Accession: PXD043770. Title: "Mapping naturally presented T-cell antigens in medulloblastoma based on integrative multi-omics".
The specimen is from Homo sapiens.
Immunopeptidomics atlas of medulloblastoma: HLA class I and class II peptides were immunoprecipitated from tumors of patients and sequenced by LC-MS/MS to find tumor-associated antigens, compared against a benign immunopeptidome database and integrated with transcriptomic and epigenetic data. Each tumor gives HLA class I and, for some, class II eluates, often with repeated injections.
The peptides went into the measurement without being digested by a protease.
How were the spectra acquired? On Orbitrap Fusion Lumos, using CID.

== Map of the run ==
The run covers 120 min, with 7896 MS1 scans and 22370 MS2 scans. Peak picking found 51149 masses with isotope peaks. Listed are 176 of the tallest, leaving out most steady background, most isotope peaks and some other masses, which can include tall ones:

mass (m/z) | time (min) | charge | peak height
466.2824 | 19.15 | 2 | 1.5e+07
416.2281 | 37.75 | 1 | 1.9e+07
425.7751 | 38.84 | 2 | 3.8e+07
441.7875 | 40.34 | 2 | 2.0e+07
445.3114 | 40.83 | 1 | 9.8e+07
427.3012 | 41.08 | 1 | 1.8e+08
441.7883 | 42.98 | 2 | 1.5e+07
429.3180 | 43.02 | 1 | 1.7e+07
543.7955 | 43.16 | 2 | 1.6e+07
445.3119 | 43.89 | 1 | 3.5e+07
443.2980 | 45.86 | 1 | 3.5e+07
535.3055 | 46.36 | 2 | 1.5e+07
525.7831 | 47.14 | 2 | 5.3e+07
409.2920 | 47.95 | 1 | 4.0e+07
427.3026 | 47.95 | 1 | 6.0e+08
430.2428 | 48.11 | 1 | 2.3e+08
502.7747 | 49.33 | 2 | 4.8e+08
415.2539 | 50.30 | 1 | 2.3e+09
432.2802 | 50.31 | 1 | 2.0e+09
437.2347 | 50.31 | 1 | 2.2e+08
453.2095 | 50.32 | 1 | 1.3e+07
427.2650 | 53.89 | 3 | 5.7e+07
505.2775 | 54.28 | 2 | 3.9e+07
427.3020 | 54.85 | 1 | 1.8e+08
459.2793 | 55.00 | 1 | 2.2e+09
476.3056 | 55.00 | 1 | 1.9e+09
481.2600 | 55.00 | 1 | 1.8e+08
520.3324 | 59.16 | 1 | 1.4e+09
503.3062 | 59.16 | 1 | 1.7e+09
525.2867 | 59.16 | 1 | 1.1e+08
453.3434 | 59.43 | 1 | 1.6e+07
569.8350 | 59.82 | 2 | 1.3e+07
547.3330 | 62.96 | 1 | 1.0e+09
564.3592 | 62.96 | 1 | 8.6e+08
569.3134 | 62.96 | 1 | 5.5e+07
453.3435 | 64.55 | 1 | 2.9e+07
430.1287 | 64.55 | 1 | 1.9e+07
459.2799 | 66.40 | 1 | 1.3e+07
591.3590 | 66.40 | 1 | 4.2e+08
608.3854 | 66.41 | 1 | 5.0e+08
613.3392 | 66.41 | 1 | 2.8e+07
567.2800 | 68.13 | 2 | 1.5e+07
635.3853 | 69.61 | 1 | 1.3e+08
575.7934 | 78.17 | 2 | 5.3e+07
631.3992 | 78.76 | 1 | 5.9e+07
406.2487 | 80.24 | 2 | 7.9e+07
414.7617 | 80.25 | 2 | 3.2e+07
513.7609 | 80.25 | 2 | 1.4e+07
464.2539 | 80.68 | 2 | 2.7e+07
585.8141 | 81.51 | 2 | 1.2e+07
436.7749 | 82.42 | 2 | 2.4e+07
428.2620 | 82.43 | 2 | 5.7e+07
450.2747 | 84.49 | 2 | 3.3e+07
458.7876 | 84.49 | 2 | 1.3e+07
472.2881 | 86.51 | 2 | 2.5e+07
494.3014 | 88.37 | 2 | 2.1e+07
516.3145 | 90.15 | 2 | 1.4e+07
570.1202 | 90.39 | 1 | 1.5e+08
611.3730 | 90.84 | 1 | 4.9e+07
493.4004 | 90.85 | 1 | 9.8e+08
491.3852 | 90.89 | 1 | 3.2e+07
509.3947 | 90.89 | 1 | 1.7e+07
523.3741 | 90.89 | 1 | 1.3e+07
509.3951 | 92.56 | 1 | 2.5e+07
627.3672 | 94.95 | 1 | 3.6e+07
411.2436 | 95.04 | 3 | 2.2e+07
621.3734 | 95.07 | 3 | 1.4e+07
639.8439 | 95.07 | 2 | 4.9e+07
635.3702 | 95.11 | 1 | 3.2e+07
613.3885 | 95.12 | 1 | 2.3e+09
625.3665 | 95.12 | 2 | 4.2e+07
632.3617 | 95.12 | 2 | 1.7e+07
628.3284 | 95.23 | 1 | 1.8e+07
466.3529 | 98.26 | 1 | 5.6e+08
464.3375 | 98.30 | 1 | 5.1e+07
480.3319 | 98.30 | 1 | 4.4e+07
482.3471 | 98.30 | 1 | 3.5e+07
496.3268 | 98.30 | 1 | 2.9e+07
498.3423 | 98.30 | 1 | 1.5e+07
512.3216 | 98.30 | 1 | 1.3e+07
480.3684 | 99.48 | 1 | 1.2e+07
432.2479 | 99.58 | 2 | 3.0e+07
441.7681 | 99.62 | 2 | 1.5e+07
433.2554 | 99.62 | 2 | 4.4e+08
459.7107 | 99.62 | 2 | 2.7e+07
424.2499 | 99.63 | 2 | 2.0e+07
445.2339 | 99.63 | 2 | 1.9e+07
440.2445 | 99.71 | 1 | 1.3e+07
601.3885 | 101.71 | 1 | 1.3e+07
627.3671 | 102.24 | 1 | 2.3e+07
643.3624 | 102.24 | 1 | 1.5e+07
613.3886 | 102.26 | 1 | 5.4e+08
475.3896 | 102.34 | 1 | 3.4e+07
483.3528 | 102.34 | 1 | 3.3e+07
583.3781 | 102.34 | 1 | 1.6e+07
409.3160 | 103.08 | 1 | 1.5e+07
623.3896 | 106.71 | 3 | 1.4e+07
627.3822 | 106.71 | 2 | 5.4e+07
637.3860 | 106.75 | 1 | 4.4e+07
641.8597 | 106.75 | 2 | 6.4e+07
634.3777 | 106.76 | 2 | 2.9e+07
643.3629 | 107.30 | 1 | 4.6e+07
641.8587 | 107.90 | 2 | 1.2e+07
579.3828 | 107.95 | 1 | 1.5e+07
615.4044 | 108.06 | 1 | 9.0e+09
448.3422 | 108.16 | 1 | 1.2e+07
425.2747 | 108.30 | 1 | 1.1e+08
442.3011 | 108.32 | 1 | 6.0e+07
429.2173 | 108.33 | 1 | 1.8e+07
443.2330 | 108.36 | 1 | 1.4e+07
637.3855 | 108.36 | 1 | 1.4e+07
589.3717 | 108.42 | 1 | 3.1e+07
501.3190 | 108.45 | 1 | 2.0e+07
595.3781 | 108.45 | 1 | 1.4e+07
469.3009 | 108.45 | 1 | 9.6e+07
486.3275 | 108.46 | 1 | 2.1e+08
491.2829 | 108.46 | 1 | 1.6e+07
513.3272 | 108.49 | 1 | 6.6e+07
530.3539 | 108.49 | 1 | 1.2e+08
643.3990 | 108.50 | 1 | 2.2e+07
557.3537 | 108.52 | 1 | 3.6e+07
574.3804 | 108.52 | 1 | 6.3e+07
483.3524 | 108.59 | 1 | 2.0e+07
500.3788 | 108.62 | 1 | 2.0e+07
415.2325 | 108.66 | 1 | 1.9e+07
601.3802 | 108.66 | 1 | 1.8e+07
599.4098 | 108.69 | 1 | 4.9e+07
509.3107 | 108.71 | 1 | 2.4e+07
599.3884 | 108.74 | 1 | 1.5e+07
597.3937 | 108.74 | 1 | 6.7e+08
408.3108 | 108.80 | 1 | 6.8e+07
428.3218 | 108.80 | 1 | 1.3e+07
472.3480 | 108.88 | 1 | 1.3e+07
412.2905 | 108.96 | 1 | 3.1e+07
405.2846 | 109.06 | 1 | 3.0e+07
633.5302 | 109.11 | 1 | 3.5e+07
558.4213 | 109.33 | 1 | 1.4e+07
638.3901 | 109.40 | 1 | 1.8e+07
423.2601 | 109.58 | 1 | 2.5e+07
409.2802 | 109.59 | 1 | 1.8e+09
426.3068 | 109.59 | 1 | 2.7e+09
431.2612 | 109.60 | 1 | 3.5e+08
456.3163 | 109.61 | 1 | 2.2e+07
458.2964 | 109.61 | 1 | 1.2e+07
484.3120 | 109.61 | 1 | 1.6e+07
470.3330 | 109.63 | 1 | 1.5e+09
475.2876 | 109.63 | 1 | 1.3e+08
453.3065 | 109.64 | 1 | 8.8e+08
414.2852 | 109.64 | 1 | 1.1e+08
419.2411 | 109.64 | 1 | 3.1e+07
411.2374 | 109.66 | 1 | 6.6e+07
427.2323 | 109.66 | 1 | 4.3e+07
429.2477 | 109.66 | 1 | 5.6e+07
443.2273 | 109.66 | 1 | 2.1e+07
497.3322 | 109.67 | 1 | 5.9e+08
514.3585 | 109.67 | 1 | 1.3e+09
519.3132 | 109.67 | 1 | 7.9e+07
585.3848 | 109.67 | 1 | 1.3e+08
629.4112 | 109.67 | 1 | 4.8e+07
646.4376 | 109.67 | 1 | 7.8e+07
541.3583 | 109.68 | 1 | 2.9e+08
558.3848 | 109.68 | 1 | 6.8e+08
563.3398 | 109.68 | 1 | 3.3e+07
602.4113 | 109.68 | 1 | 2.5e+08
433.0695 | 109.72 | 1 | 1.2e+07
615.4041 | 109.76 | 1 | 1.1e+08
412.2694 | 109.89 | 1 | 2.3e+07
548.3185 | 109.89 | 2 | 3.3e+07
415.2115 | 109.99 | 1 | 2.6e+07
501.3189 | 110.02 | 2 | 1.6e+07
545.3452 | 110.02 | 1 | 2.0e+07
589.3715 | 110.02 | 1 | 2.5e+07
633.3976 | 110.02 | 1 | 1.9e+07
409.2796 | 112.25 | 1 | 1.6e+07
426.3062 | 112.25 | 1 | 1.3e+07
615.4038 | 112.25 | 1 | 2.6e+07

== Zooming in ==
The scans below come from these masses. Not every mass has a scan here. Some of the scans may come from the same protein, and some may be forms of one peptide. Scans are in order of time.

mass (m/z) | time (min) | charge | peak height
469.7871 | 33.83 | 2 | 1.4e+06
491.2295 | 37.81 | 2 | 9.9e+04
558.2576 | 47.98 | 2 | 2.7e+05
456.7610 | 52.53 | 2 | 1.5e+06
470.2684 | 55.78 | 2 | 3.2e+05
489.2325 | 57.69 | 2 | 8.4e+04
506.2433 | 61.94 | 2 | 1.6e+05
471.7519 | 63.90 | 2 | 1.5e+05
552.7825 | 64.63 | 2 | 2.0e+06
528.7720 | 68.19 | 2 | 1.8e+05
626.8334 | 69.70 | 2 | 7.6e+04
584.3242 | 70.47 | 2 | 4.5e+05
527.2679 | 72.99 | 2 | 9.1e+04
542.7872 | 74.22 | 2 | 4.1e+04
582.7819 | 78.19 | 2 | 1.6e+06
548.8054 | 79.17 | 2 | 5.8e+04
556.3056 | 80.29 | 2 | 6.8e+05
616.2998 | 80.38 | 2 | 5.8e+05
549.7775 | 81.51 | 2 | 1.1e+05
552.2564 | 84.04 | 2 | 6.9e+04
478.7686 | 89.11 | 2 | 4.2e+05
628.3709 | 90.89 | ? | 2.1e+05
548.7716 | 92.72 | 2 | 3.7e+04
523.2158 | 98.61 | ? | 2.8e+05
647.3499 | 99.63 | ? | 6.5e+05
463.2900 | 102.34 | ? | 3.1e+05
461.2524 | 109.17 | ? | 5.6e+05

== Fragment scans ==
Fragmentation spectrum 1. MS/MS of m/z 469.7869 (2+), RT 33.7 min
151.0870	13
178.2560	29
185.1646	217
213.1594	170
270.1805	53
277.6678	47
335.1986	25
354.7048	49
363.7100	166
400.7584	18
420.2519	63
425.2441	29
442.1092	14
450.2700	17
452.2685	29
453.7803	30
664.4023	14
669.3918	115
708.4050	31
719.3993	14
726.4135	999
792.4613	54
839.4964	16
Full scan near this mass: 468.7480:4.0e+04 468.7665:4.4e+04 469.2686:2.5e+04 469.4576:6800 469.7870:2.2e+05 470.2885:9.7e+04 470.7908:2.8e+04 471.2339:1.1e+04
Peptide call: VLGPTPVQK (0.99)
Explained peaks:
151.0870	13	none
178.2560	29	none
185.1646	217	a2
213.1594	170	b2
270.1805	53	b3
277.6678	47	y5-18^2
335.1986	25	y6^2
354.7048	49	y7-18^2
363.7100	166	y7^2
400.7584	18	none
420.2519	63	y8^2
425.2441	29	none
442.1092	14	none
450.2700	17	b5-18
452.2685	29	none
453.7803	30	none
664.4023	14	b7
669.3918	115	y6
708.4050	31	y7-18
719.3993	14	none
726.4135	999	y7
792.4613	54	b8
839.4964	16	y8

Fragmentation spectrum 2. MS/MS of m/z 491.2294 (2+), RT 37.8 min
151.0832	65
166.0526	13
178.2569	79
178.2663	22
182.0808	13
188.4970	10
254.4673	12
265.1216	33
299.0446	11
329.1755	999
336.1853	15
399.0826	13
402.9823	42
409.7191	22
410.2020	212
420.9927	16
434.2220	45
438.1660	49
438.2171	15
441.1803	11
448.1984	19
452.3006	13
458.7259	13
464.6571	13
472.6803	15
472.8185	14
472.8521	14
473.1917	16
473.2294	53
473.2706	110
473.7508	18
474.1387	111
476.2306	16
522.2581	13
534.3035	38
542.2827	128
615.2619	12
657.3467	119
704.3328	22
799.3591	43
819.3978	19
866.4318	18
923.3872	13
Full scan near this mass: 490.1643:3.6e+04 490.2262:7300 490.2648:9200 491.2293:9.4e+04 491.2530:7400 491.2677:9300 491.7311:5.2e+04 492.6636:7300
Peptide call: no reliable match

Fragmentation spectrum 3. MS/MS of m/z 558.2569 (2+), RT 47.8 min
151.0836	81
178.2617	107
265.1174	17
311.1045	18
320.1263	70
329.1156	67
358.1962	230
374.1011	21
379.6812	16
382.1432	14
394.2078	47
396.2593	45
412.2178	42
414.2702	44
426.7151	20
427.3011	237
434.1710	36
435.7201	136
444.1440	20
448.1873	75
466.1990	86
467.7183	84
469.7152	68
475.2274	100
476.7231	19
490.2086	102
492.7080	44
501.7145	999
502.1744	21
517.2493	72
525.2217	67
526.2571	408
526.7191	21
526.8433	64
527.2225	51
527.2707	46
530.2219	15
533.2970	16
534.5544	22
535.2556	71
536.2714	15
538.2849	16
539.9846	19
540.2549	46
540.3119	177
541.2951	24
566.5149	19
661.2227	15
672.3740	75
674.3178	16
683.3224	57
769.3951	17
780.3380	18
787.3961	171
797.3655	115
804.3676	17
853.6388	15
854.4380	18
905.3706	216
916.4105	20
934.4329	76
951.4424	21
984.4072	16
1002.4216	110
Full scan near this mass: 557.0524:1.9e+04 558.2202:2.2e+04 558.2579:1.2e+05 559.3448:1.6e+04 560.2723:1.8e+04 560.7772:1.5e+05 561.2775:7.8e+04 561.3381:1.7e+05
Peptide call: LPGKFEDM[+15.9949]Y (0.99)
Explained peaks:
151.0836	81	none
178.2617	107	none
265.1174	17	y2-64
311.1045	18	y2-18
320.1263	70	none
329.1156	67	y2
358.1962	230	none
374.1011	21	none
379.6812	16	none
382.1432	14	none
394.2078	47	none
396.2593	45	b4
412.2178	42	none
414.2702	44	none
426.7151	20	none
427.3011	237	none
434.1710	36	none
435.7201	136	none
444.1440	20	y3
448.1873	75	none
466.1990	86	none
467.7183	84	b8^2
469.7152	68	y8-64^2
475.2274	100	none
476.7231	19	none
490.2086	102	none
492.7080	44	y8-18^2
501.7145	999	y8^2
502.1744	21	none
517.2493	72	none
525.2217	67	none
526.2571	408	precursor-64^2
526.7191	21	none
526.8433	64	none
527.2225	51	none
527.2707	46	none
530.2219	15	none
533.2970	16	none
534.5544	22	none
535.2556	71	none
536.2714	15	none
538.2849	16	none
539.9846	19	none
540.2549	46	none
540.3119	177	none
541.2951	24	none
566.5149	19	none
661.2227	15	none
672.3740	75	b6
674.3178	16	internal PGKFED
683.3224	57	none
769.3951	17	none
780.3380	18	none
787.3961	171	b7
797.3655	115	none
804.3676	17	none
853.6388	15	none
854.4380	18	none
905.3706	216	y7
916.4105	20	none
934.4329	76	b8
951.4424	21	none
984.4072	16	y8-18
1002.4216	110	y8

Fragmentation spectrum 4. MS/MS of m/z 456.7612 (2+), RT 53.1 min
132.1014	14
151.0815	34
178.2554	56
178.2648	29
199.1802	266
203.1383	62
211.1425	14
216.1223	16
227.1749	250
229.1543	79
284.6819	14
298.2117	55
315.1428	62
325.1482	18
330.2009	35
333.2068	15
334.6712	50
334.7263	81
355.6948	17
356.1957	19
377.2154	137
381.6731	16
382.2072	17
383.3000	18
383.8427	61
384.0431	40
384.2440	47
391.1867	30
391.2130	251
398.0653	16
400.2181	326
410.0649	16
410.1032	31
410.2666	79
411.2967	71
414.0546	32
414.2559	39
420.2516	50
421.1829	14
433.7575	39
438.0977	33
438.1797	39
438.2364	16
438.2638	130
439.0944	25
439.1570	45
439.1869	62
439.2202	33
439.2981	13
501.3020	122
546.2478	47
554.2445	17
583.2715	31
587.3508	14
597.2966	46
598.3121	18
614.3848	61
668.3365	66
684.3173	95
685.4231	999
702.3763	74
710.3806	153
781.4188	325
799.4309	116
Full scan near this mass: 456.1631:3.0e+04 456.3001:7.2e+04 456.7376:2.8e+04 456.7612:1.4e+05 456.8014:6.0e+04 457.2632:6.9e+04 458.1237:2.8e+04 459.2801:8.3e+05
Peptide call: LPDRDLAL (0.98)
Explained peaks:
132.1014	14	y1
151.0815	34	none
178.2554	56	none
178.2648	29	none
199.1802	266	none
203.1383	62	y2
211.1425	14	b2
216.1223	16	none
227.1749	250	none
229.1543	79	none
284.6819	14	none
298.2117	55	y3-18
315.1428	62	none
325.1482	18	none
330.2009	35	none
333.2068	15	none
334.6712	50	none
334.7263	81	none
355.6948	17	b6^2
356.1957	19	none
377.2154	137	none
381.6731	16	none
382.2072	17	b7-18^2
383.3000	18	none
383.8427	61	none
384.0431	40	none
384.2440	47	none
391.1867	30	none
391.2130	251	b7^2
398.0653	16	none
400.2181	326	y7^2
410.0649	16	none
410.1032	31	none
410.2666	79	none
411.2967	71	none
414.0546	32	none
414.2559	39	none
420.2516	50	none
421.1829	14	none
433.7575	39	none
438.0977	33	none
438.1797	39	none
438.2364	16	none
438.2638	130	none
439.0944	25	none
439.1570	45	none
439.1869	62	none
439.2202	33	none
439.2981	13	none
501.3020	122	none
546.2478	47	none
554.2445	17	none
583.2715	31	none
587.3508	14	y5
597.2966	46	b5
598.3121	18	none
614.3848	61	none
668.3365	66	internal PDRDLA
684.3173	95	none
685.4231	999	none
702.3763	74	y6
710.3806	153	b6
781.4188	325	b7
799.4309	116	y7

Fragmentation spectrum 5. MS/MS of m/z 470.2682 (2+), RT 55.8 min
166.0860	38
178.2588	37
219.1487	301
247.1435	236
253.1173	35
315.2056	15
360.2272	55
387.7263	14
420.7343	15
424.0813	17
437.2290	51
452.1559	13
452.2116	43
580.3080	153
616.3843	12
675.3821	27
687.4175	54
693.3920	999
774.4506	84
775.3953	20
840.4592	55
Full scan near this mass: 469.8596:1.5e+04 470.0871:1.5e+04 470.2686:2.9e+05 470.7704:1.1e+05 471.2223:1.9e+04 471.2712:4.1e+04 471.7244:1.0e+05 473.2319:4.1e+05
Peptide call: VFKLAQAY (0.80); VFLKAQAY (0.20)
These differ by one swap of neighbours.
Explained peaks (first sequence):
166.0860	38	none
178.2588	37	none
219.1487	301	a2
247.1435	236	b2
253.1173	35	y2
315.2056	15	none
360.2272	55	none
387.7263	14	none
420.7343	15	y7^2
424.0813	17	none
437.2290	51	none
452.1559	13	none
452.2116	43	y4
580.3080	153	none
616.3843	12	none
675.3821	27	none
687.4175	54	b6
693.3920	999	y6
774.4506	84	none
775.3953	20	none
840.4592	55	y7

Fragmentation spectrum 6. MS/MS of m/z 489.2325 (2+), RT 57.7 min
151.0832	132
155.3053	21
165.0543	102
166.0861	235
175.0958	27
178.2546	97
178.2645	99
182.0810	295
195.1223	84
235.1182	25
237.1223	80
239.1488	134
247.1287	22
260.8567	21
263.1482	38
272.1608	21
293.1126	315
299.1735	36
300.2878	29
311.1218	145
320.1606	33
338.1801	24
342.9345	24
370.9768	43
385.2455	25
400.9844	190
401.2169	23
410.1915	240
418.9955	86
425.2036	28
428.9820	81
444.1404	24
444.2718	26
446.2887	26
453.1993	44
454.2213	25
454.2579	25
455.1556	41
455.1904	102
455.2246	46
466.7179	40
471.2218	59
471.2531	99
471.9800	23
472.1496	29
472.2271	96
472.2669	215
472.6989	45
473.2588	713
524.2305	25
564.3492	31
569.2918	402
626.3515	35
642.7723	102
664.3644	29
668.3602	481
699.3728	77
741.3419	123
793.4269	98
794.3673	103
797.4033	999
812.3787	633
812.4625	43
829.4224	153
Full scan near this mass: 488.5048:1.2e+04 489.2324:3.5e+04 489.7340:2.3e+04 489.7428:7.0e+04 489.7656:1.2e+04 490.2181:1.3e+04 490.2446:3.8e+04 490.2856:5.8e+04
Peptide call: EPLNASEAF (0.90)
Explained peaks:
151.0832	132	none
155.3053	21	none
165.0543	102	none
166.0861	235	y1
175.0958	27	none
178.2546	97	none
178.2645	99	none
182.0810	295	none
195.1223	84	none
235.1182	25	none
237.1223	80	y2
239.1488	134	none
247.1287	22	none
260.8567	21	none
263.1482	38	none
272.1608	21	none
293.1126	315	none
299.1735	36	none
300.2878	29	none
311.1218	145	none
320.1606	33	none
338.1801	24	none
342.9345	24	none
370.9768	43	none
385.2455	25	none
400.9844	190	none
401.2169	23	none
410.1915	240	none
418.9955	86	none
425.2036	28	none
428.9820	81	none
444.1404	24	none
444.2718	26	none
446.2887	26	none
453.1993	44	y4
454.2213	25	b4
454.2579	25	none
455.1556	41	none
455.1904	102	none
455.2246	46	none
466.7179	40	none
471.2218	59	none
471.2531	99	none
471.9800	23	none
472.1496	29	none
472.2271	96	none
472.2669	215	none
472.6989	45	none
473.2588	713	none
524.2305	25	y5
564.3492	31	none
569.2918	402	none
626.3515	35	none
642.7723	102	none
664.3644	29	none
668.3602	481	none
699.3728	77	none
741.3419	123	b7
793.4269	98	none
794.3673	103	b8-18
797.4033	999	none
812.3787	633	b8
812.4625	43	none
829.4224	153	none

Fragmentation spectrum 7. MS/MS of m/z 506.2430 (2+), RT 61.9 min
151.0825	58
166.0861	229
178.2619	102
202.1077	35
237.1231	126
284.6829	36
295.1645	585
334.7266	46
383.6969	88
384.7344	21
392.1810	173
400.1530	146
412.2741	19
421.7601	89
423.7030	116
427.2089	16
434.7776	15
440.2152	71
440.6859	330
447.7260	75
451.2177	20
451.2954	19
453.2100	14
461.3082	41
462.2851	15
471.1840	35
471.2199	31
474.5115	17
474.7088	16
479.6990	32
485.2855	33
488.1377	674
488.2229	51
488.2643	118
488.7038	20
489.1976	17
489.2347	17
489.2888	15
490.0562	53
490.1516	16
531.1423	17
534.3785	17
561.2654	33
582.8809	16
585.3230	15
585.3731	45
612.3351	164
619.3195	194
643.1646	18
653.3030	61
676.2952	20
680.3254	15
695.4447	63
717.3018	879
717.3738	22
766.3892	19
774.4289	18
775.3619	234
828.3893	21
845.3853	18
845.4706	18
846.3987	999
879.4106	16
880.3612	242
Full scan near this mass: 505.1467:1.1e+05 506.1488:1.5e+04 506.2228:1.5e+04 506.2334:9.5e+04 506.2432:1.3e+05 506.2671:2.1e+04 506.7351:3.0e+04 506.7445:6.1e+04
Peptide call: YPATGADVAF (0.99)
Explained peaks:
151.0825	58	none
166.0861	229	y1
178.2619	102	none
202.1077	35	none
237.1231	126	y2
284.6829	36	none
295.1645	585	none
334.7266	46	none
383.6969	88	none
384.7344	21	none
392.1810	173	none
400.1530	146	none
412.2741	19	none
421.7601	89	none
423.7030	116	none
427.2089	16	none
434.7776	15	none
440.2152	71	none
440.6859	330	none
447.7260	75	none
451.2177	20	y4
451.2954	19	none
453.2100	14	none
461.3082	41	none
462.2851	15	none
471.1840	35	none
471.2199	31	none
474.5115	17	none
474.7088	16	none
479.6990	32	none
485.2855	33	none
488.1377	674	none
488.2229	51	none
488.2643	118	none
488.7038	20	none
489.1976	17	none
489.2347	17	none
489.2888	15	none
490.0562	53	none
490.1516	16	none
531.1423	17	none
534.3785	17	none
561.2654	33	b6
582.8809	16	none
585.3230	15	none
585.3731	45	none
612.3351	164	none
619.3195	194	none
643.1646	18	none
653.3030	61	none
676.2952	20	b7
680.3254	15	y7
695.4447	63	none
717.3018	879	none
717.3738	22	none
766.3892	19	none
774.4289	18	none
775.3619	234	b8
828.3893	21	b9-18
845.3853	18	none
845.4706	18	none
846.3987	999	b9
879.4106	16	none
880.3612	242	none

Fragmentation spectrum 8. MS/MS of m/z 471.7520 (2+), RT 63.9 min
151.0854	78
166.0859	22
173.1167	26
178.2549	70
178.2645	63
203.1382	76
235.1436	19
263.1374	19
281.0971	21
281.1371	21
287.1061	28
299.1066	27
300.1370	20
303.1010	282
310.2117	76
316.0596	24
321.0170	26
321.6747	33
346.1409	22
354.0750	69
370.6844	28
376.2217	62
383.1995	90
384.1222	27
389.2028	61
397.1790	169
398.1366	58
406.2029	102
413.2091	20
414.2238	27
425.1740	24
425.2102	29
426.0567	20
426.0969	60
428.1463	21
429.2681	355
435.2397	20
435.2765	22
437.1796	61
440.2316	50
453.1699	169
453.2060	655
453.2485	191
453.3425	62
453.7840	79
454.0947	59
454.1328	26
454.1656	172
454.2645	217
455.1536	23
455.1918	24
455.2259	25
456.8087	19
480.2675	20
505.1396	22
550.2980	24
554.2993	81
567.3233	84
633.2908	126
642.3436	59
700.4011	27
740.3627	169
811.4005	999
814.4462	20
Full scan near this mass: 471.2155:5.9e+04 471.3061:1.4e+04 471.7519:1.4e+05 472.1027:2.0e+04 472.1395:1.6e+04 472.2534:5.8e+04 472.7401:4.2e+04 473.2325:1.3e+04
Peptide call: LPVPM[+15.9949]DAAL (0.99)
Explained peaks:
151.0854	78	none
166.0859	22	none
173.1167	26	none
178.2549	70	none
178.2645	63	none
203.1382	76	y2
235.1436	19	none
263.1374	19	none
281.0971	21	none
281.1371	21	none
287.1061	28	none
299.1066	27	none
300.1370	20	none
303.1010	282	none
310.2117	76	b3
316.0596	24	none
321.0170	26	none
321.6747	33	none
346.1409	22	none
354.0750	69	none
370.6844	28	none
376.2217	62	none
383.1995	90	none
384.1222	27	none
389.2028	61	y4
397.1790	169	none
398.1366	58	none
406.2029	102	none
413.2091	20	none
414.2238	27	none
425.1740	24	none
425.2102	29	none
426.0567	20	none
426.0969	60	none
428.1463	21	none
429.2681	355	none
435.2397	20	none
435.2765	22	none
437.1796	61	none
440.2316	50	none
453.1699	169	none
453.2060	655	none
453.2485	191	none
453.3425	62	none
453.7840	79	none
454.0947	59	none
454.1328	26	none
454.1656	172	none
454.2645	217	none
455.1536	23	none
455.1918	24	none
455.2259	25	none
456.8087	19	none
480.2675	20	none
505.1396	22	none
550.2980	24	none
554.2993	81	b5
567.3233	84	none
633.2908	126	y6
642.3436	59	none
700.4011	27	none
740.3627	169	b7
811.4005	999	b8
814.4462	20	none

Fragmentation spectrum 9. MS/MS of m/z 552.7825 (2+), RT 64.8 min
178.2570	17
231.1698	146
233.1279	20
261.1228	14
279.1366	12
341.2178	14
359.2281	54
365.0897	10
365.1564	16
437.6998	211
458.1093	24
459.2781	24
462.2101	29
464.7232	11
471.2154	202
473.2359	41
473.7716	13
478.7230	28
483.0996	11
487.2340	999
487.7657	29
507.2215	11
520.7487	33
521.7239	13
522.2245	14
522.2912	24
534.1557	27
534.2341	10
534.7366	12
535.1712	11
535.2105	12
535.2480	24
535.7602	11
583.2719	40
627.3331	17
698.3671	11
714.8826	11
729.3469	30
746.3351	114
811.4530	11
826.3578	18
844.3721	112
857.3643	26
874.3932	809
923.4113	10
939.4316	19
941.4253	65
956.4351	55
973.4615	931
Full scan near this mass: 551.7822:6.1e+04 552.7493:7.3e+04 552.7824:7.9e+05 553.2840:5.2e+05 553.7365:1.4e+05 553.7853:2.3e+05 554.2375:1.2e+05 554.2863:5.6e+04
Peptide call: LPEENYQVL (0.99)
Explained peaks:
178.2570	17	none
231.1698	146	y2
233.1279	20	none
261.1228	14	none
279.1366	12	none
341.2178	14	y3-18
359.2281	54	y3
365.0897	10	none
365.1564	16	none
437.6998	211	none
458.1093	24	none
459.2781	24	none
462.2101	29	none
464.7232	11	none
471.2154	202	none
473.2359	41	none
473.7716	13	none
478.7230	28	none
483.0996	11	none
487.2340	999	none
487.7657	29	none
507.2215	11	none
520.7487	33	none
521.7239	13	none
522.2245	14	none
522.2912	24	y4
534.1557	27	none
534.2341	10	none
534.7366	12	none
535.1712	11	none
535.2105	12	internal ENYQ
535.2480	24	none
535.7602	11	none
583.2719	40	b5
627.3331	17	none
698.3671	11	none
714.8826	11	none
729.3469	30	none
746.3351	114	b6
811.4530	11	none
826.3578	18	none
844.3721	112	none
857.3643	26	b7-17
874.3932	809	b7
923.4113	10	none
939.4316	19	none
941.4253	65	none
956.4351	55	b8-17
973.4615	931	b8

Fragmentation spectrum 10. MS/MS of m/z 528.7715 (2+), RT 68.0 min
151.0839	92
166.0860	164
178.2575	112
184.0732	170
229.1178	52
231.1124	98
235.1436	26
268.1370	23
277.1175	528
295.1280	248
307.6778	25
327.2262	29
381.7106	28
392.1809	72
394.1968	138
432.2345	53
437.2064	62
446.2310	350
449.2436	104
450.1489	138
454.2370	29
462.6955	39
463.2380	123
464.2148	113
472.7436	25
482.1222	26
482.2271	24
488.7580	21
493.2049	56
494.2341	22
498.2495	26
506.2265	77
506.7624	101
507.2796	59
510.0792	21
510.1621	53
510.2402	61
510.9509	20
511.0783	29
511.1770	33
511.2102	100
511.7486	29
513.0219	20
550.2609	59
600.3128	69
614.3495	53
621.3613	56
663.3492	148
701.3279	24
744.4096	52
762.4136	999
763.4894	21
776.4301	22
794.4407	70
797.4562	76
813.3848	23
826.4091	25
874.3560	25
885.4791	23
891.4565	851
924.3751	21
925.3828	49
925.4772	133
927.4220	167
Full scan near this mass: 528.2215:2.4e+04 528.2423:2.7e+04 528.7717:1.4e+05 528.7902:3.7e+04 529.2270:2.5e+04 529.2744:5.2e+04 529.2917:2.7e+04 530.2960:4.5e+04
Peptide call: DPHTVLVEF (0.99)
Explained peaks:
151.0839	92	none
166.0860	164	y1
178.2575	112	none
184.0732	170	none
229.1178	52	internal VE
231.1124	98	none
235.1436	26	none
268.1370	23	none
277.1175	528	y2-18
295.1280	248	y2
307.6778	25	none
327.2262	29	none
381.7106	28	b7^2
392.1809	72	none
394.1968	138	y3
432.2345	53	none
437.2064	62	none
446.2310	350	b8^2
449.2436	104	none
450.1489	138	none
454.2370	29	none
462.6955	39	none
463.2380	123	none
464.2148	113	none
472.7436	25	none
482.1222	26	none
482.2271	24	none
488.7580	21	none
493.2049	56	none
494.2341	22	none
498.2495	26	none
506.2265	77	none
506.7624	101	none
507.2796	59	y4
510.0792	21	none
510.1621	53	none
510.2402	61	none
510.9509	20	none
511.0783	29	none
511.1770	33	none
511.2102	100	none
511.7486	29	none
513.0219	20	none
550.2609	59	b5
600.3128	69	none
614.3495	53	none
621.3613	56	none
663.3492	148	b6
701.3279	24	none
744.4096	52	b7-18
762.4136	999	b7
763.4894	21	none
776.4301	22	none
794.4407	70	none
797.4562	76	none
813.3848	23	none
826.4091	25	none
874.3560	25	none
885.4791	23	none
891.4565	851	b8
924.3751	21	none
925.3828	49	none
925.4772	133	none
927.4220	167	none

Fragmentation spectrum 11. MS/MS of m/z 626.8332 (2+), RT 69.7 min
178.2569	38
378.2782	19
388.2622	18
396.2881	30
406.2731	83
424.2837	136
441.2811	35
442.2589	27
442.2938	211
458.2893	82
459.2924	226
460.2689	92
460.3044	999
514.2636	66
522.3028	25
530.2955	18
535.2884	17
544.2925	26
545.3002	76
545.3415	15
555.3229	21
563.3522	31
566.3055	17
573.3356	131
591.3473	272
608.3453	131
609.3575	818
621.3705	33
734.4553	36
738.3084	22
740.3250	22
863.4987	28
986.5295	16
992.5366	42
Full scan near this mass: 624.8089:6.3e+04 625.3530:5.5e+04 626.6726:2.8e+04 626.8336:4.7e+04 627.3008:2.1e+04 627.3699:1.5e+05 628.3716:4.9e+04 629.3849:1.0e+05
Peptide call: YPEEIVRVTF (0.90)
Explained peaks:
178.2569	38	none
378.2782	19	none
388.2622	18	none
396.2881	30	none
406.2731	83	none
424.2837	136	none
441.2811	35	none
442.2589	27	none
442.2938	211	none
458.2893	82	none
459.2924	226	none
460.2689	92	none
460.3044	999	none
514.2636	66	none
522.3028	25	y4
530.2955	18	none
535.2884	17	b9-18^2
544.2925	26	b9^2
545.3002	76	y9^2
545.3415	15	none
555.3229	21	none
563.3522	31	none
566.3055	17	none
573.3356	131	none
591.3473	272	none
608.3453	131	none
609.3575	818	none
621.3705	33	y5
734.4553	36	y6
738.3084	22	none
740.3250	22	none
863.4987	28	y7
986.5295	16	b8
992.5366	42	y8

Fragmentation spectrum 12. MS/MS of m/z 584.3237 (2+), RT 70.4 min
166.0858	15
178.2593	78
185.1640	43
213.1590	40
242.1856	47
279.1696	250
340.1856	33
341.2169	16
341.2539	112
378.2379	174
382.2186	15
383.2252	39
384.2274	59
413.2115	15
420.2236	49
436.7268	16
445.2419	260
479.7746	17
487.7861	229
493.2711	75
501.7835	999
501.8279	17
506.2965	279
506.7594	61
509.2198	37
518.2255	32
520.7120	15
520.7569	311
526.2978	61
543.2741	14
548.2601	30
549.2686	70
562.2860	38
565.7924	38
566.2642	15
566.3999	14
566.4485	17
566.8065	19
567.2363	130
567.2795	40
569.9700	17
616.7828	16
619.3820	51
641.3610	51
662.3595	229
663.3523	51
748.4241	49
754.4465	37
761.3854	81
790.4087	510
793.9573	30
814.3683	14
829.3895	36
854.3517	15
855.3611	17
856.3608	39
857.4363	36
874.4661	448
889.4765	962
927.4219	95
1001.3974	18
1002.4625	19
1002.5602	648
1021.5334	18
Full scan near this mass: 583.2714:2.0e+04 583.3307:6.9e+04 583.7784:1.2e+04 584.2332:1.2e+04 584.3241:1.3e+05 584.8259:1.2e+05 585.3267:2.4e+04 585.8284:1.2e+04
Peptide call: KYQELQVLF (0.99)
Explained peaks:
166.0858	15	y1
178.2593	78	none
185.1640	43	internal VL-28
213.1590	40	internal VL
242.1856	47	none
279.1696	250	y2
340.1856	33	none
341.2169	16	internal LQV
341.2539	112	none
378.2379	174	y3
382.2186	15	none
383.2252	39	none
384.2274	59	none
413.2115	15	none
420.2236	49	b3
436.7268	16	b7-17^2
445.2419	260	b7^2
479.7746	17	none
487.7861	229	none
493.2711	75	b8-17^2
501.7835	999	b8^2
501.8279	17	none
506.2965	279	y4
506.7594	61	none
509.2198	37	none
518.2255	32	none
520.7120	15	none
520.7569	311	none
526.2978	61	none
543.2741	14	none
548.2601	30	none
549.2686	70	b4
562.2860	38	none
565.7924	38	none
566.2642	15	none
566.3999	14	none
566.4485	17	none
566.8065	19	none
567.2363	130	none
567.2795	40	none
569.9700	17	none
616.7828	16	none
619.3820	51	y5
641.3610	51	none
662.3595	229	none
663.3523	51	none
748.4241	49	y6
754.4465	37	none
761.3854	81	none
790.4087	510	b6
793.9573	30	none
814.3683	14	none
829.3895	36	none
854.3517	15	none
855.3611	17	none
856.3608	39	none
857.4363	36	none
874.4661	448	none
889.4765	962	b7
927.4219	95	none
1001.3974	18	none
1002.4625	19	none
1002.5602	648	b8
1021.5334	18	y8-18

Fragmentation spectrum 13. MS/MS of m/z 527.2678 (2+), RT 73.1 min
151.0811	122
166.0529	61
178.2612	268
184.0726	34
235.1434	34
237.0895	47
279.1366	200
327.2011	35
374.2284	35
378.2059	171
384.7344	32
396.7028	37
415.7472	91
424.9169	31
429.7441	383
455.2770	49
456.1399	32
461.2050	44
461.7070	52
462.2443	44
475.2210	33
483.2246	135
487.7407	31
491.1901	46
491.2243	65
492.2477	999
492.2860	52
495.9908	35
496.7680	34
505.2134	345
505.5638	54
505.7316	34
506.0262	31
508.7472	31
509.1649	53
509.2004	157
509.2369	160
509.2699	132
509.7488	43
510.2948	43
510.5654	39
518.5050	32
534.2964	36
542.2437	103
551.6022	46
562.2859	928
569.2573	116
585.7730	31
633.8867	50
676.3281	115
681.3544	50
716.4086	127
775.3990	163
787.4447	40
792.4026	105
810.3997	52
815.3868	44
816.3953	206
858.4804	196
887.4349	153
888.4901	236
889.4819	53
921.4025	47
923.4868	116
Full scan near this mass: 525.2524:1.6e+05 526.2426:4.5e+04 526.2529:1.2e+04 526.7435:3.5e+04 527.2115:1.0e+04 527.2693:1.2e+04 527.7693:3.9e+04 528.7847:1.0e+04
Peptide call: VYDALNVLM[+15.9949] (0.99)
Explained peaks:
151.0811	122	none
166.0529	61	y1
178.2612	268	none
184.0726	34	none
235.1434	34	a2
237.0895	47	none
279.1366	200	y2
327.2011	35	internal LNV
374.2284	35	none
378.2059	171	y3
384.7344	32	none
396.7028	37	none
415.7472	91	none
424.9169	31	none
429.7441	383	none
455.2770	49	none
456.1399	32	none
461.2050	44	none
461.7070	52	none
462.2443	44	none
475.2210	33	y4-17
483.2246	135	none
487.7407	31	none
491.1901	46	none
491.2243	65	none
492.2477	999	y4
492.2860	52	none
495.9908	35	none
496.7680	34	none
505.2134	345	none
505.5638	54	none
505.7316	34	none
506.0262	31	none
508.7472	31	none
509.1649	53	none
509.2004	157	none
509.2369	160	none
509.2699	132	none
509.7488	43	none
510.2948	43	none
510.5654	39	none
518.5050	32	none
534.2964	36	none
542.2437	103	none
551.6022	46	none
562.2859	928	b5
569.2573	116	none
585.7730	31	none
633.8867	50	none
676.3281	115	b6
681.3544	50	none
716.4086	127	none
775.3990	163	b7
787.4447	40	none
792.4026	105	none
810.3997	52	none
815.3868	44	none
816.3953	206	none
858.4804	196	none
887.4349	153	none
888.4901	236	none
889.4819	53	none
921.4025	47	none
923.4868	116	none

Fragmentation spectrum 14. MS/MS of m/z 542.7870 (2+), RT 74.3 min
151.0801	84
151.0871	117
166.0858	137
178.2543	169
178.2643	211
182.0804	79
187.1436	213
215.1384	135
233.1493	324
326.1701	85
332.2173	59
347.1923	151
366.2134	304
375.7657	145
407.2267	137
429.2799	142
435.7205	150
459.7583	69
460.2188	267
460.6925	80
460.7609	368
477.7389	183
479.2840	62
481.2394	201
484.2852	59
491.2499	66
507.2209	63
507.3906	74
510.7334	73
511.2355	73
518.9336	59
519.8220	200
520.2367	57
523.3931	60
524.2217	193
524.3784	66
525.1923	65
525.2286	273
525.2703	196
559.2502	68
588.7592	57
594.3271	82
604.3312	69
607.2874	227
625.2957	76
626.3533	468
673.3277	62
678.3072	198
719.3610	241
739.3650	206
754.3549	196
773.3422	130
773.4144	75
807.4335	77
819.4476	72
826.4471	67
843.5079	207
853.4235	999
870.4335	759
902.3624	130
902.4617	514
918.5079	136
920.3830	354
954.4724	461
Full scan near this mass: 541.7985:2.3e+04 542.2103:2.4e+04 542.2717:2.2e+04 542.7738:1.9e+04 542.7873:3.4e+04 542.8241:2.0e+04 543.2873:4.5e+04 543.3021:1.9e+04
Peptide call: TIFEIDPHL (0.99)
Explained peaks:
151.0801	84	none
151.0871	117	none
166.0858	137	none
178.2543	169	none
178.2643	211	none
182.0804	79	none
187.1436	213	a2
215.1384	135	b2
233.1493	324	none
326.1701	85	none
332.2173	59	none
347.1923	151	none
366.2134	304	y3
375.7657	145	none
407.2267	137	none
429.2799	142	none
435.7205	150	y7^2
459.7583	69	none
460.2188	267	none
460.6925	80	none
460.7609	368	none
477.7389	183	none
479.2840	62	none
481.2394	201	y4
484.2852	59	none
491.2499	66	b4
507.2209	63	none
507.3906	74	none
510.7334	73	none
511.2355	73	none
518.9336	59	none
519.8220	200	none
520.2367	57	none
523.3931	60	none
524.2217	193	none
524.3784	66	none
525.1923	65	none
525.2286	273	none
525.2703	196	none
559.2502	68	none
588.7592	57	none
594.3271	82	y5
604.3312	69	b5
607.2874	227	none
625.2957	76	none
626.3533	468	none
673.3277	62	none
678.3072	198	none
719.3610	241	b6
739.3650	206	none
754.3549	196	none
773.3422	130	none
773.4144	75	none
807.4335	77	none
819.4476	72	none
826.4471	67	none
843.5079	207	none
853.4235	999	none
870.4335	759	y7
902.3624	130	none
902.4617	514	none
918.5079	136	none
920.3830	354	none
954.4724	461	none

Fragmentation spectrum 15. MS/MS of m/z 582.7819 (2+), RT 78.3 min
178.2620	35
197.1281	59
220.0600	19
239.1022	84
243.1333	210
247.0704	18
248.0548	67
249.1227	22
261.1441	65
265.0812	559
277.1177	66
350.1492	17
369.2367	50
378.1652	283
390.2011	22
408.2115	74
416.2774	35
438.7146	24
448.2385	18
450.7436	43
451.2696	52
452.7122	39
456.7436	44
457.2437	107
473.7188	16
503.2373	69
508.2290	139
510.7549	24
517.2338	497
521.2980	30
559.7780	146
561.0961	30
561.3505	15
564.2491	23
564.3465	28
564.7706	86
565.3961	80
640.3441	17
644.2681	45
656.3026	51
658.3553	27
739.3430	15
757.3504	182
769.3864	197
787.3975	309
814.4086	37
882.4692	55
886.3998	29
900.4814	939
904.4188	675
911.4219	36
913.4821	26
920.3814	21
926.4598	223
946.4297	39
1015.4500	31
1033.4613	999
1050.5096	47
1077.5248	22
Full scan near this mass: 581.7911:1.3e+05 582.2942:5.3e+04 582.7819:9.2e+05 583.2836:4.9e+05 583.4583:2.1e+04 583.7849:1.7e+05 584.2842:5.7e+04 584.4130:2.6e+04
Peptide call: TFEEHLFEI (0.40); TFEELHFEI (0.35)
These differ by one swap of neighbours.
Explained peaks (first sequence):
178.2620	35	none
197.1281	59	none
220.0600	19	none
239.1022	84	none
243.1333	210	y2-18
247.0704	18	none
248.0548	67	none
249.1227	22	b2
261.1441	65	y2
265.0812	559	none
277.1177	66	internal FE
350.1492	17	none
369.2367	50	none
378.1652	283	b3
390.2011	22	y3-18
408.2115	74	y3
416.2774	35	none
438.7146	24	none
448.2385	18	none
450.7436	43	none
451.2696	52	none
452.7122	39	b7^2
456.7436	44	none
457.2437	107	none
473.7188	16	none
503.2373	69	none
508.2290	139	b8-18^2
510.7549	24	none
517.2338	497	b8^2
521.2980	30	y4
559.7780	146	none
561.0961	30	none
561.3505	15	none
564.2491	23	none
564.3465	28	none
564.7706	86	none
565.3961	80	none
640.3441	17	y5-18
644.2681	45	b5
656.3026	51	none
658.3553	27	y5
739.3430	15	b6-18
757.3504	182	b6
769.3864	197	y6-18
787.3975	309	y6
814.4086	37	none
882.4692	55	none
886.3998	29	b7-18
900.4814	939	none
904.4188	675	b7
911.4219	36	none
913.4821	26	none
920.3814	21	none
926.4598	223	none
946.4297	39	none
1015.4500	31	b8-18
1033.4613	999	b8
1050.5096	47	none
1077.5248	22	none

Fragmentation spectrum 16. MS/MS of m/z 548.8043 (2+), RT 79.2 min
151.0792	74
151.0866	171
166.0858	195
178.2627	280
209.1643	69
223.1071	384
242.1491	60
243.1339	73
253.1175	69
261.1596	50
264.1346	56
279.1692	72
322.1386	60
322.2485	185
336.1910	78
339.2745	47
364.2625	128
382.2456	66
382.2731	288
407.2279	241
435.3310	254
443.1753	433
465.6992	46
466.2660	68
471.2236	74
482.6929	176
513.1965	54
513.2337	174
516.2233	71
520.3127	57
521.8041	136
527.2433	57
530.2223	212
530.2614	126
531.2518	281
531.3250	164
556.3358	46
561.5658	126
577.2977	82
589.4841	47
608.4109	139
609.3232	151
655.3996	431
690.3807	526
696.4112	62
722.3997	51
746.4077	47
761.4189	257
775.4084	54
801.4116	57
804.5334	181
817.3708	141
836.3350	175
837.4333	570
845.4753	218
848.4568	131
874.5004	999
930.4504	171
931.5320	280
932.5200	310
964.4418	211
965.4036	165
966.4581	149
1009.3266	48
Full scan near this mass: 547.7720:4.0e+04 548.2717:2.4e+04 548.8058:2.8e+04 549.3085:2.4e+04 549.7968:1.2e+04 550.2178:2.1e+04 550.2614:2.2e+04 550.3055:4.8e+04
Peptide call: KYGDLIALGF (0.99)
Explained peaks:
151.0792	74	none
151.0866	171	none
166.0858	195	y1
178.2627	280	none
209.1643	69	none
223.1071	384	y2
242.1491	60	internal ALG
243.1339	73	none
253.1175	69	none
261.1596	50	none
264.1346	56	none
279.1692	72	none
322.1386	60	none
322.2485	185	none
336.1910	78	y3
339.2745	47	none
364.2625	128	none
382.2456	66	none
382.2731	288	none
407.2279	241	y4
435.3310	254	none
443.1753	433	none
465.6992	46	none
466.2660	68	b9^2
471.2236	74	none
482.6929	176	none
513.1965	54	none
513.2337	174	none
516.2233	71	none
520.3127	57	y5
521.8041	136	none
527.2433	57	none
530.2223	212	none
530.2614	126	none
531.2518	281	none
531.3250	164	none
556.3358	46	none
561.5658	126	none
577.2977	82	b5
589.4841	47	none
608.4109	139	none
609.3232	151	none
655.3996	431	none
690.3807	526	b6
696.4112	62	none
722.3997	51	none
746.4077	47	none
761.4189	257	b7
775.4084	54	none
801.4116	57	none
804.5334	181	none
817.3708	141	none
836.3350	175	none
837.4333	570	none
845.4753	218	none
848.4568	131	none
874.5004	999	b8
930.4504	171	none
931.5320	280	none
932.5200	310	none
964.4418	211	none
965.4036	165	none
966.4581	149	none
1009.3266	48	none

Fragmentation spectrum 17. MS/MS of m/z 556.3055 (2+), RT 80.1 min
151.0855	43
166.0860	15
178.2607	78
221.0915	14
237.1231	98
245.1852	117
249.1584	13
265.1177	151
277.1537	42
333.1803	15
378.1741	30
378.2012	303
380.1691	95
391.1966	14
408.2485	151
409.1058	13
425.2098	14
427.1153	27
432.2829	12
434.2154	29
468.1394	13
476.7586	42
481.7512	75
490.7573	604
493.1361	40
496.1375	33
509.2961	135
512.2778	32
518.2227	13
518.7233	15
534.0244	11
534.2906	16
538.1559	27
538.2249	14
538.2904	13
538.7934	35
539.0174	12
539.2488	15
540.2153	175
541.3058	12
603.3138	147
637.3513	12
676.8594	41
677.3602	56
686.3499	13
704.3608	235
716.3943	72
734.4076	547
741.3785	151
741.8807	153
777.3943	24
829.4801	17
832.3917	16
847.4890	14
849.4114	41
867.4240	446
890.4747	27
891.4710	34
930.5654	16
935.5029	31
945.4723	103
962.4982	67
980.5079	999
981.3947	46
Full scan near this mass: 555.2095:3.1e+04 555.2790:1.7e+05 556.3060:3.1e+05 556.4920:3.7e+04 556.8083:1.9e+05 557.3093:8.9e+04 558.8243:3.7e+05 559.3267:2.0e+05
Peptide call: TYLPQTYII (0.99)
Explained peaks:
151.0855	43	none
166.0860	15	none
178.2607	78	none
221.0915	14	none
237.1231	98	a2
245.1852	117	y2
249.1584	13	internal YL-28
265.1177	151	b2
277.1537	42	internal YL
333.1803	15	none
378.1741	30	none
378.2012	303	b3
380.1691	95	none
391.1966	14	none
408.2485	151	y3
409.1058	13	none
425.2098	14	none
427.1153	27	none
432.2829	12	none
434.2154	29	none
468.1394	13	none
476.7586	42	none
481.7512	75	none
490.7573	604	none
493.1361	40	none
496.1375	33	none
509.2961	135	y4
512.2778	32	none
518.2227	13	none
518.7233	15	none
534.0244	11	none
534.2906	16	none
538.1559	27	none
538.2249	14	none
538.2904	13	none
538.7934	35	none
539.0174	12	none
539.2488	15	none
540.2153	175	none
541.3058	12	none
603.3138	147	b5
637.3513	12	y5
676.8594	41	none
677.3602	56	none
686.3499	13	b6-18
704.3608	235	b6
716.3943	72	y6-18
734.4076	547	y6
741.3785	151	none
741.8807	153	none
777.3943	24	none
829.4801	17	y7-18
832.3917	16	none
847.4890	14	y7
849.4114	41	b7-18
867.4240	446	b7
890.4747	27	none
891.4710	34	none
930.5654	16	none
935.5029	31	none
945.4723	103	none
962.4982	67	b8-18
980.5079	999	b8
981.3947	46	none

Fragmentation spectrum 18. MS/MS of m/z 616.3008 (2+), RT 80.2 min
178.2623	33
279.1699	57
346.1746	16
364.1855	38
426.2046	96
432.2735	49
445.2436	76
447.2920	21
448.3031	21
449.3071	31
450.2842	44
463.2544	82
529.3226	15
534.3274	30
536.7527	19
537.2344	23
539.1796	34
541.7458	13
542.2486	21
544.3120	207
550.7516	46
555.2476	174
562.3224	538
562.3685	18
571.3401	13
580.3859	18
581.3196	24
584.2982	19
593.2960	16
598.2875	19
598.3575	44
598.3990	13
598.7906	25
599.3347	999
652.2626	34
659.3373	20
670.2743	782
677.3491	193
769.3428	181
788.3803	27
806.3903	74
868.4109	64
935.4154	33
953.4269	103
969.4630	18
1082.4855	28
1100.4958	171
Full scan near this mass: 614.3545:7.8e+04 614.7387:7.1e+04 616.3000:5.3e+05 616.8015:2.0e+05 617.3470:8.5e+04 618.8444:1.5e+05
Peptide call: VYTVVDEM[+15.9949]FL (0.99)
Explained peaks:
178.2623	33	none
279.1699	57	y2
346.1746	16	b3-18
364.1855	38	b3
426.2046	96	y3
432.2735	49	none
445.2436	76	b4-18
447.2920	21	none
448.3031	21	none
449.3071	31	none
450.2842	44	none
463.2544	82	b4
529.3226	15	none
534.3274	30	a5
536.7527	19	none
537.2344	23	y4-18
539.1796	34	internal DEM[+15.9949]F
541.7458	13	none
542.2486	21	none
544.3120	207	b5-18
550.7516	46	none
555.2476	174	y4
562.3224	538	b5
562.3685	18	none
571.3401	13	none
580.3859	18	none
581.3196	24	none
584.2982	19	precursor-64^2
593.2960	16	none
598.2875	19	none
598.3575	44	none
598.3990	13	none
598.7906	25	none
599.3347	999	none
652.2626	34	y5-18
659.3373	20	b6-18
670.2743	782	y5
677.3491	193	b6
769.3428	181	y6
788.3803	27	b7-18
806.3903	74	b7
868.4109	64	y7
935.4154	33	b8-18
953.4269	103	b8
969.4630	18	y8
1082.4855	28	b9-18
1100.4958	171	b9

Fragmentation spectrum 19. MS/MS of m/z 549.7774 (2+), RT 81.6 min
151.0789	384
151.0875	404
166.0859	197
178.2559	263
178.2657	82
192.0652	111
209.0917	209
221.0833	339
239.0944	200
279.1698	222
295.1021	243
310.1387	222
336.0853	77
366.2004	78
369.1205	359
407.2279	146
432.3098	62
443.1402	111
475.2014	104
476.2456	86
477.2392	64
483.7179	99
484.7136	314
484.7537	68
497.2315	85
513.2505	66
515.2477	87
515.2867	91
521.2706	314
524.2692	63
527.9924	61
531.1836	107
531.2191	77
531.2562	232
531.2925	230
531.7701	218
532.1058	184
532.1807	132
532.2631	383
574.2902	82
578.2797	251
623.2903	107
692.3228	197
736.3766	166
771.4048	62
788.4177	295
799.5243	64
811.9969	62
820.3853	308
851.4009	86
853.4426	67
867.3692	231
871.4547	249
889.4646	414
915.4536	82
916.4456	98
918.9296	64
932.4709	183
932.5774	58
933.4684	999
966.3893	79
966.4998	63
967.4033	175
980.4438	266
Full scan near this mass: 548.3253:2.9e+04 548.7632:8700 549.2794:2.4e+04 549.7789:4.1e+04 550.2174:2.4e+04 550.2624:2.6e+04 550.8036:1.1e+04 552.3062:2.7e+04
Peptide call: LFDTTNQLF (0.99)
Explained peaks:
151.0789	384	none
151.0875	404	none
166.0859	197	y1
178.2559	263	none
178.2657	82	none
192.0652	111	none
209.0917	209	none
221.0833	339	none
239.0944	200	none
279.1698	222	y2
295.1021	243	none
310.1387	222	none
336.0853	77	none
366.2004	78	none
369.1205	359	none
407.2279	146	y3
432.3098	62	none
443.1402	111	none
475.2014	104	none
476.2456	86	none
477.2392	64	none
483.7179	99	none
484.7136	314	none
484.7537	68	none
497.2315	85	none
513.2505	66	none
515.2477	87	none
515.2867	91	none
521.2706	314	y4
524.2692	63	none
527.9924	61	none
531.1836	107	none
531.2191	77	none
531.2562	232	none
531.2925	230	none
531.7701	218	none
532.1058	184	none
532.1807	132	none
532.2631	383	none
574.2902	82	none
578.2797	251	b5
623.2903	107	none
692.3228	197	b6
736.3766	166	none
771.4048	62	none
788.4177	295	none
799.5243	64	none
811.9969	62	none
820.3853	308	b7
851.4009	86	none
853.4426	67	none
867.3692	231	none
871.4547	249	none
889.4646	414	none
915.4536	82	b8-18
916.4456	98	b8-17
918.9296	64	none
932.4709	183	none
932.5774	58	none
933.4684	999	b8
966.3893	79	none
966.4998	63	none
967.4033	175	none
980.4438	266	none

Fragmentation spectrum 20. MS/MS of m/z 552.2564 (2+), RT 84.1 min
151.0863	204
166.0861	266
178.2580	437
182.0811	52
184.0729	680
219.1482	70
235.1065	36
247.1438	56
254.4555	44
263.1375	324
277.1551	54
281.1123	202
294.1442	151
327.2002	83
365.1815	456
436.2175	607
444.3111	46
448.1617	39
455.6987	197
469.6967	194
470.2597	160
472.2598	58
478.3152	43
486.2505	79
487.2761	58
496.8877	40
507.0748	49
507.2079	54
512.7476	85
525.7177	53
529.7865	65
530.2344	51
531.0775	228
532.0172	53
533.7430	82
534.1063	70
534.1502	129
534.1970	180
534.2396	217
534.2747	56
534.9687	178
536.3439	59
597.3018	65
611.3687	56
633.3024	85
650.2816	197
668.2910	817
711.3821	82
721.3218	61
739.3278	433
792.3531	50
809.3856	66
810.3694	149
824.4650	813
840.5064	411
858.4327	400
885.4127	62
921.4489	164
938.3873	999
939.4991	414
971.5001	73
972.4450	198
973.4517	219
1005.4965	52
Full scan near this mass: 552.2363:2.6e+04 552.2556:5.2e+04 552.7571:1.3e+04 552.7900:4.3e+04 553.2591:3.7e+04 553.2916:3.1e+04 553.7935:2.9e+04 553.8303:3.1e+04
Peptide call: EYDFIAAQF (0.99)
Explained peaks:
151.0863	204	none
166.0861	266	y1
178.2580	437	none
182.0811	52	none
184.0729	680	none
219.1482	70	none
235.1065	36	none
247.1438	56	none
254.4555	44	none
263.1375	324	none
277.1551	54	none
281.1123	202	none
294.1442	151	y2
327.2002	83	none
365.1815	456	y3
436.2175	607	y4
444.3111	46	none
448.1617	39	none
455.6987	197	none
469.6967	194	none
470.2597	160	none
472.2598	58	none
478.3152	43	none
486.2505	79	none
487.2761	58	none
496.8877	40	none
507.0748	49	none
507.2079	54	none
512.7476	85	none
525.7177	53	none
529.7865	65	none
530.2344	51	none
531.0775	228	none
532.0172	53	none
533.7430	82	none
534.1063	70	none
534.1502	129	none
534.1970	180	none
534.2396	217	none
534.2747	56	none
534.9687	178	none
536.3439	59	none
597.3018	65	none
611.3687	56	none
633.3024	85	none
650.2816	197	b5-18
668.2910	817	b5
711.3821	82	none
721.3218	61	b6-18
739.3278	433	b6
792.3531	50	b7-18
809.3856	66	none
810.3694	149	b7
824.4650	813	none
840.5064	411	none
858.4327	400	none
885.4127	62	none
921.4489	164	none
938.3873	999	none
939.4991	414	none
971.5001	73	none
972.4450	198	none
973.4517	219	none
1005.4965	52	none
Further peaks fit a co-eluting peptide: VFDIHVIDF (2+, m/z 552.79): 247.14 b2; 281.11 y2; 711.38 b6; 824.47 b7; 858.43 y7; 1005.50 y8

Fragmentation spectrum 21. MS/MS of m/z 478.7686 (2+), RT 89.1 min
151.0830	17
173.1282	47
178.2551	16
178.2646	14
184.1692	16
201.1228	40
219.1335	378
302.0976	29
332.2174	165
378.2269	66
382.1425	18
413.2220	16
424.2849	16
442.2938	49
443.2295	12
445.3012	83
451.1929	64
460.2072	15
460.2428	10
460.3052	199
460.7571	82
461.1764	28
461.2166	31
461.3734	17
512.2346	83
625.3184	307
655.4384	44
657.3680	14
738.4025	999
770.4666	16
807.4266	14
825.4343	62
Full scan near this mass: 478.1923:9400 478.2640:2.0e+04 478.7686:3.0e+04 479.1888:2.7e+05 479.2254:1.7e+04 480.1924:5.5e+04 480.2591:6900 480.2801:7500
Peptide call: DADPILISL (0.99)
Explained peaks:
151.0830	17	none
173.1282	47	none
178.2551	16	none
178.2646	14	none
184.1692	16	none
201.1228	40	y2-18
219.1335	378	y2
302.0976	29	b3
332.2174	165	y3
378.2269	66	none
382.1425	18	none
413.2220	16	none
424.2849	16	none
442.2938	49	none
443.2295	12	none
445.3012	83	y4
451.1929	64	none
460.2072	15	none
460.2428	10	none
460.3052	199	none
460.7571	82	none
461.1764	28	none
461.2166	31	none
461.3734	17	none
512.2346	83	b5
625.3184	307	b6
655.4384	44	y6
657.3680	14	none
738.4025	999	b7
770.4666	16	y7
807.4266	14	b8-18
825.4343	62	b8

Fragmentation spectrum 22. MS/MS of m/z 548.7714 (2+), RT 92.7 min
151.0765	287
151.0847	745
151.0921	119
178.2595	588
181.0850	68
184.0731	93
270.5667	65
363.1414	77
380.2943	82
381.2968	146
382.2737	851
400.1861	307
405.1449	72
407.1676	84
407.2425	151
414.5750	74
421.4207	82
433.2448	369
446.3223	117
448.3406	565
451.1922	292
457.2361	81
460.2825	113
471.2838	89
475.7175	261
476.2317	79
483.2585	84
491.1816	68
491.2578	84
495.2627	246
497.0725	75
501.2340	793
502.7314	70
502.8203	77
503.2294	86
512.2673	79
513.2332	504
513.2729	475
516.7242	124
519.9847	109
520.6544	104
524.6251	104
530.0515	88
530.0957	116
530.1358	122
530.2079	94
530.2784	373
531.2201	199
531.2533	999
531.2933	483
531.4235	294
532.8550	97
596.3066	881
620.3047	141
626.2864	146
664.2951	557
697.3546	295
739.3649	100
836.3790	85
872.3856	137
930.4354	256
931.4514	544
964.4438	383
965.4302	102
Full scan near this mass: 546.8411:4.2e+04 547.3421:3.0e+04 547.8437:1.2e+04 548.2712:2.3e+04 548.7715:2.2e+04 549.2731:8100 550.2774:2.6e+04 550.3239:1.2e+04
Peptide call: VYGLYTSFF (0.99)
Explained peaks:
151.0765	287	none
151.0847	745	none
151.0921	119	none
178.2595	588	none
181.0850	68	none
184.0731	93	none
270.5667	65	none
363.1414	77	none
380.2943	82	none
381.2968	146	none
382.2737	851	none
400.1861	307	y3
405.1449	72	none
407.1676	84	none
407.2425	151	none
414.5750	74	none
421.4207	82	none
433.2448	369	b4
446.3223	117	none
448.3406	565	none
451.1922	292	none
457.2361	81	none
460.2825	113	none
471.2838	89	none
475.7175	261	none
476.2317	79	none
483.2585	84	none
491.1816	68	none
491.2578	84	none
495.2627	246	none
497.0725	75	none
501.2340	793	y4
502.7314	70	none
502.8203	77	none
503.2294	86	none
512.2673	79	none
513.2332	504	none
513.2729	475	none
516.7242	124	none
519.9847	109	none
520.6544	104	none
524.6251	104	none
530.0515	88	none
530.0957	116	none
530.1358	122	none
530.2079	94	none
530.2784	373	none
531.2201	199	none
531.2533	999	none
531.2933	483	none
531.4235	294	none
532.8550	97	none
596.3066	881	b5
620.3047	141	none
626.2864	146	none
664.2951	557	y5
697.3546	295	b6
739.3649	100	none
836.3790	85	none
872.3856	137	none
930.4354	256	none
931.4514	544	b8
964.4438	383	none
965.4302	102	none

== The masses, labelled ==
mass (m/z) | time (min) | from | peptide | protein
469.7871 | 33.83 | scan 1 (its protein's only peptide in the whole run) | VLGPTPVQK | FRS2 (rests on one peptide)
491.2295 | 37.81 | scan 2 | unlabelled | -
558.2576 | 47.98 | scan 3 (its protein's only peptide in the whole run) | LPGKFEDM[+15.9949]Y | MKNK1 (rests on one peptide)
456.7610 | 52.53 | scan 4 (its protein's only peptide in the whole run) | LPDRDLAL | SIRT6 (rests on one peptide)
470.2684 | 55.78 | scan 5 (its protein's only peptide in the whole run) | VFKLAQAY (uncertain) | FLG, a contaminant, if the peptide is right (rests on one peptide)
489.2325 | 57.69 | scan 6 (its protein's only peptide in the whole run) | EPLNASEAF | MAD2L1BP (rests on one peptide)
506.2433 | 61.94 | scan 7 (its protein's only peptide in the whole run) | YPATGADVAF | YIF1A (rests on one peptide)
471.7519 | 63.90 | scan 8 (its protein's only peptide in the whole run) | LPVPM[+15.9949]DAAL | USP5 (rests on one peptide)
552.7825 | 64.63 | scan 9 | LPEENYQVL | ARHGAP1
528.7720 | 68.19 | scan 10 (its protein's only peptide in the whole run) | DPHTVLVEF | E4F1 (rests on one peptide)
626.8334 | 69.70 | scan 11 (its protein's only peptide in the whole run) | YPEEIVRVTF | ABCA8 (rests on one peptide)
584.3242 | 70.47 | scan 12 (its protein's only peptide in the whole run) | KYQELQVLF | VPS37B (rests on one peptide)
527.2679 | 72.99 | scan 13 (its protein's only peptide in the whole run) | VYDALNVLM[+15.9949] | TFDP2 (or a close relative) (rests on one peptide)
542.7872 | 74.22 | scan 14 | TIFEIDPHL | SUFU
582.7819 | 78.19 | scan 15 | TFEEHLFEI (only a guess) | -
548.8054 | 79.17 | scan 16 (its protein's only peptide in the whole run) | KYGDLIALGF | ACSBG1 (rests on one peptide)
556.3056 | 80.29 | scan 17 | TYLPQTYII | ITM2C
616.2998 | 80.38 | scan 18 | VYTVVDEM[+15.9949]FL | AP2S1
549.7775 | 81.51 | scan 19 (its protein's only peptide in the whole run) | LFDTTNQLF | AREL1 (rests on one peptide)
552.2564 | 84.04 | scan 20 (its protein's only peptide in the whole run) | EYDFIAAQF | PTCH1 (rests on one peptide)
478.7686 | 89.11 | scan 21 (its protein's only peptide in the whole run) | DADPILISL | CORO1B (rests on one peptide)
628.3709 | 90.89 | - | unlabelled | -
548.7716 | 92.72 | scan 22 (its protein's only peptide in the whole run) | VYGLYTSFF | SLC26A2 (rests on one peptide)
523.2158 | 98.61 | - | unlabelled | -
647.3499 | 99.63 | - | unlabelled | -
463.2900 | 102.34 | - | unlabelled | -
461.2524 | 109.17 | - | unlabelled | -